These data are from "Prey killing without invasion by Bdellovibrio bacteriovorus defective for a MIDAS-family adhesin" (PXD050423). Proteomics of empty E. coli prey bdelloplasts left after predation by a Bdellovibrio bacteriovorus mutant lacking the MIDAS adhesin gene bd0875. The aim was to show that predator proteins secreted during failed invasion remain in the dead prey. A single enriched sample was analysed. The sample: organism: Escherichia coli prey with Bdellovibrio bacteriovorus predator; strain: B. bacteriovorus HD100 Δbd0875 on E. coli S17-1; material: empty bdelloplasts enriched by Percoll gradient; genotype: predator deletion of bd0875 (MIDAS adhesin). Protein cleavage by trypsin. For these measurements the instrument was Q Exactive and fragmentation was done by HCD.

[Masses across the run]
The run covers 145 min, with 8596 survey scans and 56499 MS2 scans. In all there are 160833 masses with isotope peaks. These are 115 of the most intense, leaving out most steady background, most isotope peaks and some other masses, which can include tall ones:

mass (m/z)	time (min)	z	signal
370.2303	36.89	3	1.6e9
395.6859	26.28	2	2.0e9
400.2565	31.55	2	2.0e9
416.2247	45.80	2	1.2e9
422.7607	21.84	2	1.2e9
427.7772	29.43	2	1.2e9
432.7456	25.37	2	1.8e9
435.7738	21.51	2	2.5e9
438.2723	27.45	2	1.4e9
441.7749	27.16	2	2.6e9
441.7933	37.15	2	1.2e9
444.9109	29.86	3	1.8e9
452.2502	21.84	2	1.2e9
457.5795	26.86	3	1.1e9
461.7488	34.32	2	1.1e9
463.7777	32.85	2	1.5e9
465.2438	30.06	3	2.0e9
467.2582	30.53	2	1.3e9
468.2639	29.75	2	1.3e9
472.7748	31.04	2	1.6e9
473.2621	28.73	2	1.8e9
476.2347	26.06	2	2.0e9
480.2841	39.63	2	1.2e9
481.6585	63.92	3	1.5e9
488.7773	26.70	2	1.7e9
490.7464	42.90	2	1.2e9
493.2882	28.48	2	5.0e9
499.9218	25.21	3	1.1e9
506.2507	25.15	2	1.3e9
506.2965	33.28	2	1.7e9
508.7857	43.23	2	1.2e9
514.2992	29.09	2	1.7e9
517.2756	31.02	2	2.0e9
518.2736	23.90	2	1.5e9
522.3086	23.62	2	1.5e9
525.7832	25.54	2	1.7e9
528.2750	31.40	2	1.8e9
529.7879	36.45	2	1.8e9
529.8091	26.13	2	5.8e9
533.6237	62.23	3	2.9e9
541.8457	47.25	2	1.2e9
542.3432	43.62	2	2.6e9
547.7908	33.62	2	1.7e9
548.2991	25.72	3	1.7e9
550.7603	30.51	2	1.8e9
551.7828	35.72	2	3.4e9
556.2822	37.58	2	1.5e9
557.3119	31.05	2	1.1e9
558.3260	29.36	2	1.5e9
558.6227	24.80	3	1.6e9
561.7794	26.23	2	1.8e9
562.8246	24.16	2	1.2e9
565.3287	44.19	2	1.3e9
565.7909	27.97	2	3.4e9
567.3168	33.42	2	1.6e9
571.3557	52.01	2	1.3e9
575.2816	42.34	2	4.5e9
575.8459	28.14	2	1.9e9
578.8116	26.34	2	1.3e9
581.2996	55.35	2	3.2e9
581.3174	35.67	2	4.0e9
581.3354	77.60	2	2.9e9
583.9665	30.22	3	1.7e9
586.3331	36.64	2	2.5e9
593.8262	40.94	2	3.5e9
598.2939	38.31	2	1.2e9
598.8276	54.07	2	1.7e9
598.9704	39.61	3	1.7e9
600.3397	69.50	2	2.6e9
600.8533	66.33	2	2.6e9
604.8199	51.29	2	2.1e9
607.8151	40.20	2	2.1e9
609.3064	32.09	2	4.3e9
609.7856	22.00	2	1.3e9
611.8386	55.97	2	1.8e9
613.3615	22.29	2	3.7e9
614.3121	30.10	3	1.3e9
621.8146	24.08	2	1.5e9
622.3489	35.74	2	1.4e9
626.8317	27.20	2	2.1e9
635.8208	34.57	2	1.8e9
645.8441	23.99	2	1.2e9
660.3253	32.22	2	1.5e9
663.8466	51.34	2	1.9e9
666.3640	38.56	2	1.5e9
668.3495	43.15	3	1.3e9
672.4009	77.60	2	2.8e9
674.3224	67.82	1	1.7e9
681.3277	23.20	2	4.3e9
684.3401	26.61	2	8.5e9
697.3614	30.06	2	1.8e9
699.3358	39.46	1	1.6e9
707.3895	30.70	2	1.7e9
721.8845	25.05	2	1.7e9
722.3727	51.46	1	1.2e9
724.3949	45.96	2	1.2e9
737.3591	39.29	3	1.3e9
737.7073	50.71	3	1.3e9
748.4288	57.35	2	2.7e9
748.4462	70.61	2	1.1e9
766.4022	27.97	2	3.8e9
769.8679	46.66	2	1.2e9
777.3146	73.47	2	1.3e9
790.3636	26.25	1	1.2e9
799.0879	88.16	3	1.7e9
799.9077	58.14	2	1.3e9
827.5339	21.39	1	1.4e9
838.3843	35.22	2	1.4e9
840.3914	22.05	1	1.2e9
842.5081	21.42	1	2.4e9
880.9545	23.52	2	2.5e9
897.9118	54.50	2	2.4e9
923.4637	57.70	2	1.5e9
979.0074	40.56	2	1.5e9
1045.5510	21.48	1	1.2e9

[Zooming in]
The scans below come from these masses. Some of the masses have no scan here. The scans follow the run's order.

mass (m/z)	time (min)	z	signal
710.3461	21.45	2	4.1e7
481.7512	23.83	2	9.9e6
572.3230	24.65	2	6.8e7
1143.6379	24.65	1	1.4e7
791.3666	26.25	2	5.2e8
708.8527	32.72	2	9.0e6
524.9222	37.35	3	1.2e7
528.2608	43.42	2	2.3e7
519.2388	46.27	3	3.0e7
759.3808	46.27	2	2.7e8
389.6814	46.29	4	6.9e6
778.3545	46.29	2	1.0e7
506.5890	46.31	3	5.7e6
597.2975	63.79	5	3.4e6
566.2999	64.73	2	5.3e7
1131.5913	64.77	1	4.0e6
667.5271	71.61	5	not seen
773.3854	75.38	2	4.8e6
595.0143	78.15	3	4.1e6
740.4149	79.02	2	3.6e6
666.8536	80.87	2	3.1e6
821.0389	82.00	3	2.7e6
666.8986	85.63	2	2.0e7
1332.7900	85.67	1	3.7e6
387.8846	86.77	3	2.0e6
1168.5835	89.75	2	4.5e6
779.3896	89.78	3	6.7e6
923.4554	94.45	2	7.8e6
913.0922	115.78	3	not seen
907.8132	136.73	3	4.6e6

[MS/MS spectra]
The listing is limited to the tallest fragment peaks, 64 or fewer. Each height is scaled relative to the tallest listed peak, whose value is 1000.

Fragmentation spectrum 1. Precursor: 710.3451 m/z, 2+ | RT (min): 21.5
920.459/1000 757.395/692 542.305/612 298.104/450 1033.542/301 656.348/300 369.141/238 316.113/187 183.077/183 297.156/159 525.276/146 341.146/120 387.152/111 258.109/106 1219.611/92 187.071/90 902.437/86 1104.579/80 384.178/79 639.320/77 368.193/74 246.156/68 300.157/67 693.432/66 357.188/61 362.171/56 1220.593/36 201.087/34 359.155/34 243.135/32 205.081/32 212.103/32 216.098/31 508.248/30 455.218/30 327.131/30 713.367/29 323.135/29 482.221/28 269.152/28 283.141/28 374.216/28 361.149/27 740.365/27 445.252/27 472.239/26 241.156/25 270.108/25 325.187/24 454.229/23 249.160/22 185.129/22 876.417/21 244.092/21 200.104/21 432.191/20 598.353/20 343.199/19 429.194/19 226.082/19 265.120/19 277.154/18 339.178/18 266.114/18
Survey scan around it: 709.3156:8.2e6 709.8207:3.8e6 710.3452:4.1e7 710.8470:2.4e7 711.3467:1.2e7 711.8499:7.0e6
Candidate: EADALYTNPAQAR
Confidence: 99%
Ions assigned:
183.08,b2-H2O
185.13,internal AL
187.07,internal AD
200.10,internal AQ
201.09,b2
212.10,internal NP
216.10,internal TN
246.16,y2
249.16,internal LY-CO
258.11,internal ADA
265.12,internal YT
277.15,internal LY
283.14,internal NPA
297.16,internal PAQ
298.10,b3-H2O
300.16,internal DAL
316.11,b3
357.19,y3-NH3
359.16,a4
368.19,internal PAQA
369.14,b4-H2O
374.22,y3
387.15,b4
445.25,y4
482.22,b5-H2O
525.28,y5-NH3
542.31,y5
639.32,y6-NH3
656.35,y6
740.37,y7-NH3
757.40,y7
920.46,y8
1033.54,y9
1104.58,y10
1219.61,y11

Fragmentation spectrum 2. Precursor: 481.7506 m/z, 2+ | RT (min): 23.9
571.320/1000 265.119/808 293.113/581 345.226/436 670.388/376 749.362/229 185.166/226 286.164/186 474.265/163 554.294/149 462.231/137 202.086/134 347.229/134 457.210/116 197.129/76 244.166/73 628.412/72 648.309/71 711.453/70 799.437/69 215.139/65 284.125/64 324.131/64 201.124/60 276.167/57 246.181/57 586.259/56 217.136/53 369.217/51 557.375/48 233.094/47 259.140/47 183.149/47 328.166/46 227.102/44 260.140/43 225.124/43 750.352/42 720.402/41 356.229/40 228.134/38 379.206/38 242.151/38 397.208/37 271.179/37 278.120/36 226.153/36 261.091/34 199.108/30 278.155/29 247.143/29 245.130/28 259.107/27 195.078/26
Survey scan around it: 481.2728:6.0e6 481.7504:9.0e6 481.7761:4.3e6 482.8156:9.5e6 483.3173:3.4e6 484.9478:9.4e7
Candidate: YEVPEGLR
Confidence: 99%
Ions assigned:
197.13,internal VP
199.11,internal PE-CO
227.10,internal PE
265.12,a2
271.18,y2-NH3
284.13,internal PEG
286.16,y5(2+)
293.11,b2
345.23,y3
397.21,internal PEGL
474.27,y4
554.29,y5-NH3
571.32,y5
670.39,y6
799.44,y7

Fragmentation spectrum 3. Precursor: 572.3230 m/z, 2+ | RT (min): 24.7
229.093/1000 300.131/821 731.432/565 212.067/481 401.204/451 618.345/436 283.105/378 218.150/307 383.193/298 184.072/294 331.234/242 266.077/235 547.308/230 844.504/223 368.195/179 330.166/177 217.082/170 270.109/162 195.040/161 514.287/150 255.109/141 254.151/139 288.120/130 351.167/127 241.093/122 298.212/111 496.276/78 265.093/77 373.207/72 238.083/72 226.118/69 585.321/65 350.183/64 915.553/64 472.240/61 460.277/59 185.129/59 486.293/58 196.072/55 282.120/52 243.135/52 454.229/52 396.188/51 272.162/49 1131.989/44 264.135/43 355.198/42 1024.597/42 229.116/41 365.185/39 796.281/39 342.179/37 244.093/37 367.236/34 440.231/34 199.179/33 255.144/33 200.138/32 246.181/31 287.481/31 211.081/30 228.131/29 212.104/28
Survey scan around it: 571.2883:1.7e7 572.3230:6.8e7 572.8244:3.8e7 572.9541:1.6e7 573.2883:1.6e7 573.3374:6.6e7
Candidate: NNAILASEIAK
Confidence: 99%
Ions assigned:
185.13,internal AI
200.14,y2-H2O
211.08,b2-H2O
212.07,b2-NH3
217.08,internal SE
218.15,y2
229.09,b2
243.14,internal EI
254.15,internal LAS-H2O
270.11,internal ASE-H2O
272.16,internal LAS
282.12,b3-H2O
283.11,b3-NH3
288.12,internal ASE
298.21,internal AIL
300.13,b3
330.17,internal SEI
331.23,y3
396.19,b4-NH3
401.20,internal LASE
460.28,y4
547.31,y5
618.35,y6
731.43,y7
915.55,y9

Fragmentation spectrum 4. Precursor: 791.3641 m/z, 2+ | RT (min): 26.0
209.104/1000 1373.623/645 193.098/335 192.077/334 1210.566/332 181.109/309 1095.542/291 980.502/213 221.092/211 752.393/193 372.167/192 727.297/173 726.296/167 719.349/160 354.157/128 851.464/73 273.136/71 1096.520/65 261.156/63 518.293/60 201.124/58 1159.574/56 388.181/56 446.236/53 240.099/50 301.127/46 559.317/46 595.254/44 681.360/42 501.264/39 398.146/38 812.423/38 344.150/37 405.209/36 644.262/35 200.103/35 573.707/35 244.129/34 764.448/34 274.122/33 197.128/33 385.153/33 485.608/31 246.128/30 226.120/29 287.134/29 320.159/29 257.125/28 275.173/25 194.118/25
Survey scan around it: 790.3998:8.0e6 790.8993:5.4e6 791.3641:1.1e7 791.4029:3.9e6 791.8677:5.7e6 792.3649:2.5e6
Candidate: AHYDDEVAYITER
Confidence: 99%
Ions assigned:
181.11,a2
209.10,b2
287.13,y2-NH3
354.16,b3-H2O
372.17,b3
388.18,y3-NH3
405.21,y3
501.26,y4-NH3
518.29,y4
681.36,y5
752.39,y6
851.46,y7
980.50,y8
1095.54,y9
1210.57,y10
1373.62,y11

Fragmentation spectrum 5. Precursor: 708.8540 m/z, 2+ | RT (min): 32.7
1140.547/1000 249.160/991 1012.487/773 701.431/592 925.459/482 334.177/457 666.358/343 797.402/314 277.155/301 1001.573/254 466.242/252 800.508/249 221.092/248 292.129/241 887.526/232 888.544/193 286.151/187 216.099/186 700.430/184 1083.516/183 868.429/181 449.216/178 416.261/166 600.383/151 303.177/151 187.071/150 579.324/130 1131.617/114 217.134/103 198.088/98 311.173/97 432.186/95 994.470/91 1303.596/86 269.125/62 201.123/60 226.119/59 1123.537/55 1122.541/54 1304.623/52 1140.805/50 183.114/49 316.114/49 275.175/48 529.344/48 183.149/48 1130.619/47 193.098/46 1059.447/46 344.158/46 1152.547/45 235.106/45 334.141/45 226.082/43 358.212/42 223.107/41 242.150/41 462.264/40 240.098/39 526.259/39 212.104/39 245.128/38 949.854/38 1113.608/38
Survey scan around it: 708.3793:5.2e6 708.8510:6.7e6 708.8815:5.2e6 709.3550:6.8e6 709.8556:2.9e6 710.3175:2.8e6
Candidate: LYGASGAMSIYQR
Confidence: 99%
Ions assigned:
183.11,internal SI-H2O
193.10,internal YG-CO
198.09,internal GAS-H2O
201.12,internal SI
216.10,internal GAS
221.09,internal YG
249.16,a2
277.16,b2
286.15,y2-NH3
292.13,internal YQ
303.18,y2
334.18,b3
449.22,y3-NH3
466.24,y3
579.32,y4
666.36,y5
797.40,y6
868.43,y7
925.46,y8
994.47,y9-H2O
1012.49,y9
1083.52,y10
1122.54,y11-H2O
1123.54,y11-NH3
1140.55,y11
1303.60,y12
Further peaks fit a co-eluting peptide: VGEENSVTAIIQR [z=2] - y3 416.26, y4 529.34, y5 600.38, y6 701.43, y8 887.53, y9 1001.57, y10 1130.62

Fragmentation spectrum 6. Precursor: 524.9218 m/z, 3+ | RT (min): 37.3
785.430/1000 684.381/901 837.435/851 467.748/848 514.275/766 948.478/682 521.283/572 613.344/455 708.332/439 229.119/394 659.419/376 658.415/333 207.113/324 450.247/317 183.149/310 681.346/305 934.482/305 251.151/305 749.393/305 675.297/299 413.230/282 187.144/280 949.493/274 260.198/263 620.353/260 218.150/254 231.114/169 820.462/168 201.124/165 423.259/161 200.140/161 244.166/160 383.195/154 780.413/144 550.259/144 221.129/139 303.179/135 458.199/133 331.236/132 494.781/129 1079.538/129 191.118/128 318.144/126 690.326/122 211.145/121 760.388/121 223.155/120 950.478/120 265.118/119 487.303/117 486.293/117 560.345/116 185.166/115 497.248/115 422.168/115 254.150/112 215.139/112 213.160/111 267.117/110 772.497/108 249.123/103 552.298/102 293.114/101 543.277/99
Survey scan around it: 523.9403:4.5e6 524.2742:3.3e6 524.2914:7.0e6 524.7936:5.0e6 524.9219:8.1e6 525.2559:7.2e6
Candidate: SSFTAMYTAVTTHR
Confidence: 99%
Ions assigned:
413.23,y3
497.25,y4-NH3
514.28,y4
613.34,y5
684.38,y6
785.43,y7
1079.54,y9
Further peaks fit a co-eluting peptide: HLPSDTGIEVAFAGR [z=3] - b2 251.15, y3 303.18, y4 450.25, y5 521.28, y6 620.35, b7 708.33, y7 749.39

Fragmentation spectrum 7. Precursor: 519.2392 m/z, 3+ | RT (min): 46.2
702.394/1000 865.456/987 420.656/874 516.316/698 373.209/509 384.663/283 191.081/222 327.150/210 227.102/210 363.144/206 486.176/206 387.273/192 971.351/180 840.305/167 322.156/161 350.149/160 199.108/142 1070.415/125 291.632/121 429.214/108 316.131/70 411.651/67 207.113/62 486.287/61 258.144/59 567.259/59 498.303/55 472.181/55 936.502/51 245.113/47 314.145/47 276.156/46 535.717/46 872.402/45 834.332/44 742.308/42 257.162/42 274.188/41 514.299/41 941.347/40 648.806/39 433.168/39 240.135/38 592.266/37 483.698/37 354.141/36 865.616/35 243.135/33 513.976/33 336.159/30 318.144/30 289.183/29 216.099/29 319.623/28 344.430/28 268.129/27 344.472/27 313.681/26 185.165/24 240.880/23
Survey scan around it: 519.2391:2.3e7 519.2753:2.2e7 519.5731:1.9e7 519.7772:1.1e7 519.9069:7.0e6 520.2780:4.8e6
Candidate: SGASVGIDDMVIPEK with a calcium ion in place of two protons (+37.947 Da) (unlocalised)
Confidence: 40%
Ions assigned:
216.10,b3
258.14,y2-H2O
276.16,y2
373.21,y3
483.70,y8-H2O(2+)
486.29,y4
840.31,b9
971.35,b10
1070.42,b11

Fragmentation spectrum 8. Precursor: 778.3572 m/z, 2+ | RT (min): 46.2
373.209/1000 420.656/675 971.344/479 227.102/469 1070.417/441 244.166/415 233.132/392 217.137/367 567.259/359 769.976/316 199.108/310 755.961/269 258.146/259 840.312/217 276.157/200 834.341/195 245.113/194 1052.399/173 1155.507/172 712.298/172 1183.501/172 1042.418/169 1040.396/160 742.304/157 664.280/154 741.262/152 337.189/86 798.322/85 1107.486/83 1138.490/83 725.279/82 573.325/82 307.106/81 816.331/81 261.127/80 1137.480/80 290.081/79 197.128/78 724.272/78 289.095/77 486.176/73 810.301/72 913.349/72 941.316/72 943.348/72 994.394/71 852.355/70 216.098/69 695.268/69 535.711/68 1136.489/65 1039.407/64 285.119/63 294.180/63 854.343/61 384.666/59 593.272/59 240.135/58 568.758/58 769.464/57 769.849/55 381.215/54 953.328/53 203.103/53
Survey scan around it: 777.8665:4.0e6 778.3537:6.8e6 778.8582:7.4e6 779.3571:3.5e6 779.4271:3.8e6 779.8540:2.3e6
Candidate: SGASVGIDDMVIPEK with a potassium ion in place of a proton (+37.956 Da) (unlocalised)
Confidence: 90%
Ions assigned:
216.10,b3
258.15,y2-H2O
276.16,y2
285.12,b4-H2O
373.21,y3
568.76,y10-H2O(2+)
725.28,b8
769.85,p-NH3(2+)
840.31,b9
953.33,b10-H2O
971.34,b10
1042.42,a11
1052.40,b11-H2O
1070.42,b11
1136.49,y10-H2O
1137.48,y10-NH3
1138.49,y10-NH3+i
1155.51,a12
1183.50,b12

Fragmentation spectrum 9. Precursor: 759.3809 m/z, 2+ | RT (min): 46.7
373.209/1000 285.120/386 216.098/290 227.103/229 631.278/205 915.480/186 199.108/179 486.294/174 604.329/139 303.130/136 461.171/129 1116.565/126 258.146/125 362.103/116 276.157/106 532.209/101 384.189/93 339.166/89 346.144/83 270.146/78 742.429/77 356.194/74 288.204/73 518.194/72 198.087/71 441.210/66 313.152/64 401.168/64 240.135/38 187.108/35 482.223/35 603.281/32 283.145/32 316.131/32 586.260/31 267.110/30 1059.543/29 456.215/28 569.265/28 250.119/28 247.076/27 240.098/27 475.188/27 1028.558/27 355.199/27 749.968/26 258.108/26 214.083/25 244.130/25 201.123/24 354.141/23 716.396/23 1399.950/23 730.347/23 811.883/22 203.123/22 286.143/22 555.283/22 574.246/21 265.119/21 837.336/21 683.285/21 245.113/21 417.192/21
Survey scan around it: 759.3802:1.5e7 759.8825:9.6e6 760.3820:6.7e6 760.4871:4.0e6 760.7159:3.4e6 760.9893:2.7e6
Relative to scan 8, this peptide measures about 37.95 Da lighter. Shared peaks include scan 8's b3, y2 and y3.
Candidate: SGASVGIDDMVIPEK
Confidence: 99%
Ions assigned:
187.11,internal SV
198.09,b3-H2O
199.11,internal PE-CO
216.10,b3
227.10,internal PE
244.13,internal SVG
247.08,internal DM
258.15,y2-H2O
276.16,y2
285.12,b4-H2O
286.14,internal GID
303.13,b4
346.14,internal DMV
355.20,y3-H2O
362.10,internal DDM
373.21,y3
384.19,b5-H2O
401.17,internal GIDD
441.21,b6-H2O
461.17,internal DDMV
475.19,internal IDDM
486.29,y4
716.40,y6
1059.54,y9
1116.57,y10

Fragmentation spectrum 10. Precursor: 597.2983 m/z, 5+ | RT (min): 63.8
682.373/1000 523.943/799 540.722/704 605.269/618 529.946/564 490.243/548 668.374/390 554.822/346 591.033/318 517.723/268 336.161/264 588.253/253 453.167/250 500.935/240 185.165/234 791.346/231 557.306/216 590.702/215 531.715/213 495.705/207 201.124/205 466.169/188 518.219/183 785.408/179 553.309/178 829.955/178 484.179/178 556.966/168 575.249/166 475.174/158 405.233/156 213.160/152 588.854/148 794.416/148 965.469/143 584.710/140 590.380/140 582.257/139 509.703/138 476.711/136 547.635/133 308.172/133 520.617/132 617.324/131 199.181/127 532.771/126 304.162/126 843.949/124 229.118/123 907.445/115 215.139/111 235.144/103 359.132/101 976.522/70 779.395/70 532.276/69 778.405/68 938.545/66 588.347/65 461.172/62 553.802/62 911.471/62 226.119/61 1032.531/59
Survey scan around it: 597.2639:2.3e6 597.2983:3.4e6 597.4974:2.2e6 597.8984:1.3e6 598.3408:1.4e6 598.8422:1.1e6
Candidate: ALRPDEDRLSPLHSVYVDQWDWER
Confidence: 99%
Ions assigned:
304.16,y2
490.24,y3
500.94,b13(3+)
517.72,y7(2+)
529.95,b14(3+)
553.31,b5
605.27,y4
617.32,b16(3+)
682.37,b12(2+)
785.41,b14-H2O(2+)
791.35,y5
794.42,b14(2+)
843.95,b15(2+)
1032.53,b18(2+)

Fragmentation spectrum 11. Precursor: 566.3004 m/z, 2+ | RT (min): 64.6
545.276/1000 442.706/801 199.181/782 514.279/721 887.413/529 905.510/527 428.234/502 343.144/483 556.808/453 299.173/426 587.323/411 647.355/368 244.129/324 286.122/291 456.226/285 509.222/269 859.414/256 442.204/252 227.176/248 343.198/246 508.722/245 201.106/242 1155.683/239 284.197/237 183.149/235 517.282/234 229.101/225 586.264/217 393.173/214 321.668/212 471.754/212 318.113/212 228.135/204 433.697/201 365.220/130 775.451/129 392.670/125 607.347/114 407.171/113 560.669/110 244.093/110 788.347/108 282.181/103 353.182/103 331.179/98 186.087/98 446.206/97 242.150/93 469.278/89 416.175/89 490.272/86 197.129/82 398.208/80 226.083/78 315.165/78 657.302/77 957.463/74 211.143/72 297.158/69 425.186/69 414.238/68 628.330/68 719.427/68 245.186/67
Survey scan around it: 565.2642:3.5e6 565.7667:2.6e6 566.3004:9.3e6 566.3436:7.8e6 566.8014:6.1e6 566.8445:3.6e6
Candidate: KDAMVPMGGLL
Confidence: 99%
Ions assigned:
227.18,y2-H2O
244.13,b2
245.19,y2
284.20,y3-H2O
297.16,b3-H2O
315.17,b3
321.67,b6(2+)
446.21,b4
490.27,y5
517.28,a5
545.28,b5
587.32,y6
859.41,a9
887.41,b9

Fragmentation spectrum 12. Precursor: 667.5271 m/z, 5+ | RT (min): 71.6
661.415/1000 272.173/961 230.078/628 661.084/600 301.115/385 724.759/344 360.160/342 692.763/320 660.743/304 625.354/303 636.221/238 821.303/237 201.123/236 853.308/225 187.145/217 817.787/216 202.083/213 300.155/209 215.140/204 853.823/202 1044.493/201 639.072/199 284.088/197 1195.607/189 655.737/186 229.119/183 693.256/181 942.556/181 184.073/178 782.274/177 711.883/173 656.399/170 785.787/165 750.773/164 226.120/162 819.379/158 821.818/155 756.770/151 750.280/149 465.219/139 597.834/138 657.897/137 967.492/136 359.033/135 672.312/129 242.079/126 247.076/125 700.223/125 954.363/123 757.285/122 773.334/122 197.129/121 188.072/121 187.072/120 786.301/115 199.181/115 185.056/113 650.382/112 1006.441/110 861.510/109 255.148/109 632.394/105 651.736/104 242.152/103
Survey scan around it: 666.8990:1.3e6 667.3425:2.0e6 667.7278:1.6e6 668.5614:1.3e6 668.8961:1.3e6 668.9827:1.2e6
Candidate: VKPIRDEDGLAIDFEIEGEYPQFGNNDPR
Confidence: 60%
Ions assigned:
255.15,y2-NH3
272.17,y2
465.22,y8-H2O(2+)
597.83,b11(2+)
672.31,y6
711.88,b13(2+)
819.38,y7
1044.49,y9

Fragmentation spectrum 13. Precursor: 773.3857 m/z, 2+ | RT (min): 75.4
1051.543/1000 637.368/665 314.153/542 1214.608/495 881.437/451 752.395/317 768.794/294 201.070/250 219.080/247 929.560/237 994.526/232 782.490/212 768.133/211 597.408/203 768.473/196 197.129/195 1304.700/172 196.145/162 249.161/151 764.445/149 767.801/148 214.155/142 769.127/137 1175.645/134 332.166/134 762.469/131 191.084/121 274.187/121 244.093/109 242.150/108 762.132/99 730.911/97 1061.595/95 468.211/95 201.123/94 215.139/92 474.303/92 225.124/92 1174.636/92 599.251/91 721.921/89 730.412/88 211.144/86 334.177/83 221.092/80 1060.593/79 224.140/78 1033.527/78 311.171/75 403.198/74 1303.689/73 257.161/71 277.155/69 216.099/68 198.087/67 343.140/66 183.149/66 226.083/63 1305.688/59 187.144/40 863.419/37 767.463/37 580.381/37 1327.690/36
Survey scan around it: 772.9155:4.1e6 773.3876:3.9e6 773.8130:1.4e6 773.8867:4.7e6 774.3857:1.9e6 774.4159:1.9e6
Candidate: MSLYGLEDYTVVR
Confidence: 99%
Ions assigned:
191.08,a2
201.07,b2-H2O
201.12,internal SL
219.08,b2
221.09,internal YG
249.16,internal LY-CO
257.16,y2-NH3
274.19,y2
277.16,internal LY
314.15,b3-H2O
332.17,b3
334.18,internal LYG
474.30,y4
637.37,y5
752.40,y6
863.42,y7-H2O
881.44,y7
994.53,y8
1033.53,y9-H2O
1051.54,y9
1214.61,y10
1327.69,y11

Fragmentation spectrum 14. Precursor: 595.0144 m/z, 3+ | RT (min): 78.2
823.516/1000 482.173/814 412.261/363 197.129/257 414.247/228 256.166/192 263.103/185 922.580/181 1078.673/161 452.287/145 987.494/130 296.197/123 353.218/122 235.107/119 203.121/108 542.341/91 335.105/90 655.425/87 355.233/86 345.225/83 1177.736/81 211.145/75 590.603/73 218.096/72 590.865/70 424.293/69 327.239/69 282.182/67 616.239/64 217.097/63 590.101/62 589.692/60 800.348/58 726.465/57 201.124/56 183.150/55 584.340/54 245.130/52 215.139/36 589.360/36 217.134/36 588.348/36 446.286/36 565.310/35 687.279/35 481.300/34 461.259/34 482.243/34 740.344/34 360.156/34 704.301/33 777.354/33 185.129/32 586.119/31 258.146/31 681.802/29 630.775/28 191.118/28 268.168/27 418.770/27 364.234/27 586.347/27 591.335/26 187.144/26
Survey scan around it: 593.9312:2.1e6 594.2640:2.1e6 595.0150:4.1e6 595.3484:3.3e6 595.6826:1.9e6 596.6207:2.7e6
Candidate: FDFPVVGVVPAIKPAAR
Confidence: 99%
Ions assigned:
235.11,a2
256.17,internal VVG
263.10,b2
268.17,internal VPA
282.18,internal PAI
296.20,internal PVV
353.22,internal PVVG
355.23,internal VVGV
360.16,internal DFP
412.26,y8(2+)
414.25,y4
452.29,internal PVVGV
542.34,y5
655.43,y6
726.47,y7
823.52,y8
922.58,y9
1078.67,y11
1177.74,y12

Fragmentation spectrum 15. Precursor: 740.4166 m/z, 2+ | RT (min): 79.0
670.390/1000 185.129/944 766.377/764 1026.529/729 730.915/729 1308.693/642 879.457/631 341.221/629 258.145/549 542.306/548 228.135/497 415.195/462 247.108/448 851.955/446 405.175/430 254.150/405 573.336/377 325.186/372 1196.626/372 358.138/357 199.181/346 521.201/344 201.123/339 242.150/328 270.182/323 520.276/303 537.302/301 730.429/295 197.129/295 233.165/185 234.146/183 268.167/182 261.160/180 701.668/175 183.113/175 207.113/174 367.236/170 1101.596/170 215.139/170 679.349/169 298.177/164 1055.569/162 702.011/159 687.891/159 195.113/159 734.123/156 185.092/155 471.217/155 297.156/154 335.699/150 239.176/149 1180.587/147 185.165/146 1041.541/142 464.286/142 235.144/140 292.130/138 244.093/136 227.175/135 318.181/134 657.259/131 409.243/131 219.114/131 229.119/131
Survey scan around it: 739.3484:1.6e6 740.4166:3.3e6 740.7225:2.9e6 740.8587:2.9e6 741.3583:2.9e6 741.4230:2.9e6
Candidate: ALVGIFLNDQYVK
Confidence: 99%
Ions assigned:
185.13,b2
270.18,internal LVG
318.18,internal GIF
341.22,b4
358.14,internal NDQ
409.24,y3
471.22,internal LNDQ
520.28,y4-NH3
521.20,internal NDQY
537.30,y4
766.38,y6
879.46,y7
1026.53,y8
1196.63,y10

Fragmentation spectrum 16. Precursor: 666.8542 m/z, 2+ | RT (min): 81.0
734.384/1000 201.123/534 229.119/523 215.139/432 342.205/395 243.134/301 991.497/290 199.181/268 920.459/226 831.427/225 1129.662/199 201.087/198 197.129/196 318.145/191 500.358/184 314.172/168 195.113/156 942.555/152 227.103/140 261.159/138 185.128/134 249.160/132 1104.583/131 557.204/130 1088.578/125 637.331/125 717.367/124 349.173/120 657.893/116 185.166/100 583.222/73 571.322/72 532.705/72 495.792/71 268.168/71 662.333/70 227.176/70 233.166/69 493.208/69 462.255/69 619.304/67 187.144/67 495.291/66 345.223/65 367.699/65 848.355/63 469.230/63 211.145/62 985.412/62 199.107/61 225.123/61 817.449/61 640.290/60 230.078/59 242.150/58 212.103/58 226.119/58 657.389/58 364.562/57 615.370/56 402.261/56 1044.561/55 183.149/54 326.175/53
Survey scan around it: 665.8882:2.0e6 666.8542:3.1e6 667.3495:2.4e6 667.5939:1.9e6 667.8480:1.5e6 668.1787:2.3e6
Candidate: DIIAWPGYIER
Confidence: 99%
Ions assigned:
201.12,a2
229.12,b2
318.15,internal PGY
342.21,b3
367.70,y6(2+)
637.33,y5
717.37,y6-NH3
734.38,y6
920.46,y7
991.50,y8
1104.58,y9

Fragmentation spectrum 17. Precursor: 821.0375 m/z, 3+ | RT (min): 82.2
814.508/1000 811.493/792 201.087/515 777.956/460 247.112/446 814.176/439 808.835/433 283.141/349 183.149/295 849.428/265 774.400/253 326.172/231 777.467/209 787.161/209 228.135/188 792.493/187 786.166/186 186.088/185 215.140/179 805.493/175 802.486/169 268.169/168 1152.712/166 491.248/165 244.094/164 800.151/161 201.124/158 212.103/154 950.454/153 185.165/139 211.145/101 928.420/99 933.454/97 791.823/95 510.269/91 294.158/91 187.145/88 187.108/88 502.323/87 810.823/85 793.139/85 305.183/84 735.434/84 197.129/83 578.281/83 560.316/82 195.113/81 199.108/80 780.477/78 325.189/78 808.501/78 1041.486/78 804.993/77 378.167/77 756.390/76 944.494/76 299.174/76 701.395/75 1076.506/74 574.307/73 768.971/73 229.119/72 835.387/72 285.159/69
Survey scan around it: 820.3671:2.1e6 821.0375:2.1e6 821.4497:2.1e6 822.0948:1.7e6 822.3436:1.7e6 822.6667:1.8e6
Candidate: unknown

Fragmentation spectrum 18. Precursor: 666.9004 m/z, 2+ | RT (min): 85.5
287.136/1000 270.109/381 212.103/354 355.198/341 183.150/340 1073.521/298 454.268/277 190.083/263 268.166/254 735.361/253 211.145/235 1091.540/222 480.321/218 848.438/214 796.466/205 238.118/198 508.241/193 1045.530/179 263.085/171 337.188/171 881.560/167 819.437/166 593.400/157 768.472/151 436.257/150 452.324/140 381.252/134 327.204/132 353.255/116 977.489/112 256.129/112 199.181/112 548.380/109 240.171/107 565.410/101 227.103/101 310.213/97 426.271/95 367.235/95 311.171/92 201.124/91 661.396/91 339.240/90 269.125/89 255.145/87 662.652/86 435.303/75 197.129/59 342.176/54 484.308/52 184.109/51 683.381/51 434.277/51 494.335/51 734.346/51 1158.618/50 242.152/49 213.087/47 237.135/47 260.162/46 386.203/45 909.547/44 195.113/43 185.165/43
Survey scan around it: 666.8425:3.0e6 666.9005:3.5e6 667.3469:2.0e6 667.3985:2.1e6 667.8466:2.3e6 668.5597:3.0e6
Candidate: LLGPIVPGTVVPNG
Confidence: 90%
Ions assigned:
190.08,y2
199.18,a2
238.12,internal PGT-H2O
256.13,internal PGT
268.17,internal LGP
269.13,y3-H2O
270.11,y3-NH3
287.14,y3
310.21,internal PIV
311.17,internal VPN
353.26,a4
355.20,internal VPGT
367.24,internal GPIV
381.25,b4
386.20,y4
454.27,internal PGTVV
494.34,b5
565.41,a6
593.40,b6

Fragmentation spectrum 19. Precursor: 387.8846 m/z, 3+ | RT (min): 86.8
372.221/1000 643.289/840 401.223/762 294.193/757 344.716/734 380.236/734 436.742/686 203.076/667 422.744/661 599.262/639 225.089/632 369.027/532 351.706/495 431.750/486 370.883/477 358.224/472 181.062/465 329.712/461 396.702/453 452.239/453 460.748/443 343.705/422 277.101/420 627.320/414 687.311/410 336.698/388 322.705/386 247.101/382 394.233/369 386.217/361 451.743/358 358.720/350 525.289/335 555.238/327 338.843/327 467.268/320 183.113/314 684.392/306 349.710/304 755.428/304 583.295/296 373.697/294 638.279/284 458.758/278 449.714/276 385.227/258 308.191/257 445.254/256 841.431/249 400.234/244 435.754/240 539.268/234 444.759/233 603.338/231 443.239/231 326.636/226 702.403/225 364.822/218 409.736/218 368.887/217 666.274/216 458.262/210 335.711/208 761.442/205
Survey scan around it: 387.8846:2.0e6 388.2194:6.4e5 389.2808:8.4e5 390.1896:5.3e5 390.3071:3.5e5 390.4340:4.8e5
Candidate: LDQAFPLVMK
Confidence: 40%
Ions assigned:
458.76,y8-NH3(2+)
467.27,y8(2+)

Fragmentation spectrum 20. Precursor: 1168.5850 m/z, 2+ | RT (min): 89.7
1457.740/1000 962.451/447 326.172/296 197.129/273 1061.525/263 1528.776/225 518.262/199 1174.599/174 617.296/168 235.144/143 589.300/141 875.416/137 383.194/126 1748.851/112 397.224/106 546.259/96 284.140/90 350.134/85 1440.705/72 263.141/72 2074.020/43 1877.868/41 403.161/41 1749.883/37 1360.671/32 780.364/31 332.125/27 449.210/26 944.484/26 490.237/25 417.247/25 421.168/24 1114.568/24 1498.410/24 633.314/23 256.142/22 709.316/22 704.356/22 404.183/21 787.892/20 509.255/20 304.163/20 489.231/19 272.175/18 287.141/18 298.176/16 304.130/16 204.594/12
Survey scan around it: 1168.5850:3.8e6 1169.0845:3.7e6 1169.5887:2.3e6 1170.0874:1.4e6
Candidate: YVPVEGYAPWLVSGNASELER
Confidence: 99%
Ions assigned:
197.13,internal VP
235.14,a2
256.14,internal PW-CO
263.14,b2
284.14,internal PW
304.16,y2
326.17,internal PVE
332.13,internal EGY-H2O
350.13,internal EGY
383.19,internal PVEG
397.22,internal PWL
417.25,y3
421.17,internal EGYA
546.26,internal PVEGY
617.30,internal PVEGYA
633.31,y5
704.36,y6
875.42,y8
962.45,y9
1061.53,y10
1174.60,y11
1360.67,y12
1440.71,y13-NH3
1457.74,y13
1528.78,y14
1748.85,y16
1877.87,y17
2074.02,y19

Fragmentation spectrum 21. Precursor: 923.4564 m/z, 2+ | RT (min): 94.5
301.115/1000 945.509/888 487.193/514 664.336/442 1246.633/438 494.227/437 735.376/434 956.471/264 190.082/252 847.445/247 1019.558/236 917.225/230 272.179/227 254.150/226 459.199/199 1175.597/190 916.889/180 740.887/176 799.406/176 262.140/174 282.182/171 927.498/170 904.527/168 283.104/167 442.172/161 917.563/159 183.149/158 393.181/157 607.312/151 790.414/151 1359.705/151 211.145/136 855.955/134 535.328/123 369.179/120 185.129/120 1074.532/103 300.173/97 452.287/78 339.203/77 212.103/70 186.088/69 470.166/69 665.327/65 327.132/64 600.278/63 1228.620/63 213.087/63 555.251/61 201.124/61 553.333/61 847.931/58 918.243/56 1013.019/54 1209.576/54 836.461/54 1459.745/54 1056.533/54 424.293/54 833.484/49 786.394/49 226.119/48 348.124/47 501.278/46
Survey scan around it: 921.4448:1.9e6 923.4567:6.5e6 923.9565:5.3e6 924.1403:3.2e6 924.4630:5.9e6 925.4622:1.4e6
Candidate: DGQWIATEPLAGLTMDK
Confidence: 99%
Ions assigned:
183.15,internal PL-CO
185.13,internal IA
186.09,internal GQ
211.15,internal PL
262.14,y2
282.18,internal PLA
283.10,b3-H2O
300.17,internal WI
301.12,b3
339.20,internal PLAG
348.12,internal TMD
393.18,y3
452.29,internal PLAGL
459.20,a4
470.17,b4-NH3
487.19,b4
494.23,y4
553.33,internal PLAGLT
600.28,b5
607.31,y5
664.34,y6
735.38,y7
927.50,y9-H2O
945.51,y9
1056.53,y10-H2O
1175.60,y11
1228.62,y12-H2O
1246.63,y12
1359.71,y13

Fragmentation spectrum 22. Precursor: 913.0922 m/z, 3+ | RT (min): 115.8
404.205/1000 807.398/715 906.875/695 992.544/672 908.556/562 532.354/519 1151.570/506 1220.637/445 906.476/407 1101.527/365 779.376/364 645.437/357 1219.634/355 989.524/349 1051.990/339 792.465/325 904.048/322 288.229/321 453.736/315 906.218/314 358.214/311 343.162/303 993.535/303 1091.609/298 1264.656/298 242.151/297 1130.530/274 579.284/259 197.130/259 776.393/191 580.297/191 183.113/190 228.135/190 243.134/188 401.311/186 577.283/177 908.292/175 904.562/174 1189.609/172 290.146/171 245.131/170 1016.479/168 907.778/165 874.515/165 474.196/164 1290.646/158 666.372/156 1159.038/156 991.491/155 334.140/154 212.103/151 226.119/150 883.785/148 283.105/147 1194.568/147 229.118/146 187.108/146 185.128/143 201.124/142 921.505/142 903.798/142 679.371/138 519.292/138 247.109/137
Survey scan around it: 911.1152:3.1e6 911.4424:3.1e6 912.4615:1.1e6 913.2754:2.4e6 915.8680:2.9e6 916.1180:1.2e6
Candidate: TTFADVAGC[Carbamidomethyl]DEAKEEVAELVEYLR, carrying a sodium ion in place of a proton (+21.982 Da) at an undetermined site
Confidence: 40%
Ions assigned:
679.37,y5
792.47,y6
921.51,y7
992.54,y8
1016.48,y17(2+)
1051.99,y18(2+)
1091.61,y9
1101.53,y19(2+)
1159.04,y20(2+)
1194.57,y21(2+)
1220.64,y10

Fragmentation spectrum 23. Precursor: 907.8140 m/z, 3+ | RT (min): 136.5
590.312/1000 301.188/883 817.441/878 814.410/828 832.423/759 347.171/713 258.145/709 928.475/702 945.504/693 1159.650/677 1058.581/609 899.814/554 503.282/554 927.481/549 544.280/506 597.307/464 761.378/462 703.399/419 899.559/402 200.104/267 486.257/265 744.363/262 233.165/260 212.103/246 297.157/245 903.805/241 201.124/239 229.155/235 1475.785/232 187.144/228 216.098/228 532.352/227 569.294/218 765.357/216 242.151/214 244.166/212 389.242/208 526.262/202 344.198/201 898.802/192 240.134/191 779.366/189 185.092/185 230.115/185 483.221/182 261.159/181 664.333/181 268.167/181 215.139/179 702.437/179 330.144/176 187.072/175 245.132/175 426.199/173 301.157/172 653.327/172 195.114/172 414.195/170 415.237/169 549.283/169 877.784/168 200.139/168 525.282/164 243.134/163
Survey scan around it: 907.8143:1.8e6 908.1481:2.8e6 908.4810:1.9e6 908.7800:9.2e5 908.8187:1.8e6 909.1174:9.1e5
Candidate: QAFLTAEALTSISQTTLQNLSNLEK
Confidence: 99%
Ions assigned:
187.14,internal LT-CO
200.10,b2
201.12,internal SI
212.10,internal QT-H2O
215.14,internal LT
216.10,internal SQ
230.12,internal QT
233.17,internal FL-CO
242.15,internal LQ
243.13,internal LE
258.15,y2-H2O
261.16,internal FL
330.14,b3-NH3
347.17,b3
389.24,y3
486.26,y4-NH3
503.28,y4
544.28,b5-NH3
590.31,y5
703.40,y6
744.36,b7-NH3
761.38,b7
814.41,b8-H2O
817.44,y7
832.42,b8
927.48,b9-H2O
928.48,b9-NH3
945.50,b9
1058.58,y9
1159.65,y10
1475.79,y13

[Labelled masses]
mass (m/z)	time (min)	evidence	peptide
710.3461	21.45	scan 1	EADALYTNPAQAR
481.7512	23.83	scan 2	YEVPEGLR
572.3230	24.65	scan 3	NNAILASEIAK
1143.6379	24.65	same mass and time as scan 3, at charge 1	NNAILASEIAK
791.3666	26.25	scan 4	AHYDDEVAYITER
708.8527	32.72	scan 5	LYGASGAMSIYQR
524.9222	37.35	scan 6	SSFTAMYTAVTTHR
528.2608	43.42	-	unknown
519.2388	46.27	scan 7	SGASVGIDDMVIPEK plus a calcium ion in place of two protons (+37.947 Da), site not determined (only a guess)
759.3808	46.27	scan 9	SGASVGIDDMVIPEK
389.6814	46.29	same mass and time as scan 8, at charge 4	SGASVGIDDMVIPEK and a potassium ion in place of a proton (+37.956 Da), position not fixed by the fragments
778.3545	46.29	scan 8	SGASVGIDDMVIPEK, carrying a potassium ion in place of a proton (+37.956 Da) at an undetermined site
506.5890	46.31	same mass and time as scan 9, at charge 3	SGASVGIDDMVIPEK
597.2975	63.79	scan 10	ALRPDEDRLSPLHSVYVDQWDWER
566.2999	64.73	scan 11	KDAMVPMGGLL
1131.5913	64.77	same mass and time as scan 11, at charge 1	KDAMVPMGGLL
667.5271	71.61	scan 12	VKPIRDEDGLAIDFEIEGEYPQFGNNDPR (uncertain)
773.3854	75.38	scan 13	MSLYGLEDYTVVR
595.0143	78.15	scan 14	FDFPVVGVVPAIKPAAR
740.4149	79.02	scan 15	ALVGIFLNDQYVK
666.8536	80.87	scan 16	DIIAWPGYIER
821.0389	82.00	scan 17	unknown
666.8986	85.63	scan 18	LLGPIVPGTVVPNG
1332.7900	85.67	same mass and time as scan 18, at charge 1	LLGPIVPGTVVPNG
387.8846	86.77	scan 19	LDQAFPLVMK (only a guess)
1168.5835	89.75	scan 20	YVPVEGYAPWLVSGNASELER
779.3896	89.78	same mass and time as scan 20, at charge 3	YVPVEGYAPWLVSGNASELER
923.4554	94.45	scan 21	DGQWIATEPLAGLTMDK
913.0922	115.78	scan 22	TTFADVAGC[Carbamidomethyl]DEAKEEVAELVEYLR and a sodium ion in place of a proton (+21.982 Da), position not fixed by the fragments (only a guess)
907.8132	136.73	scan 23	QAFLTAEALTSISQTTLQNLSNLEK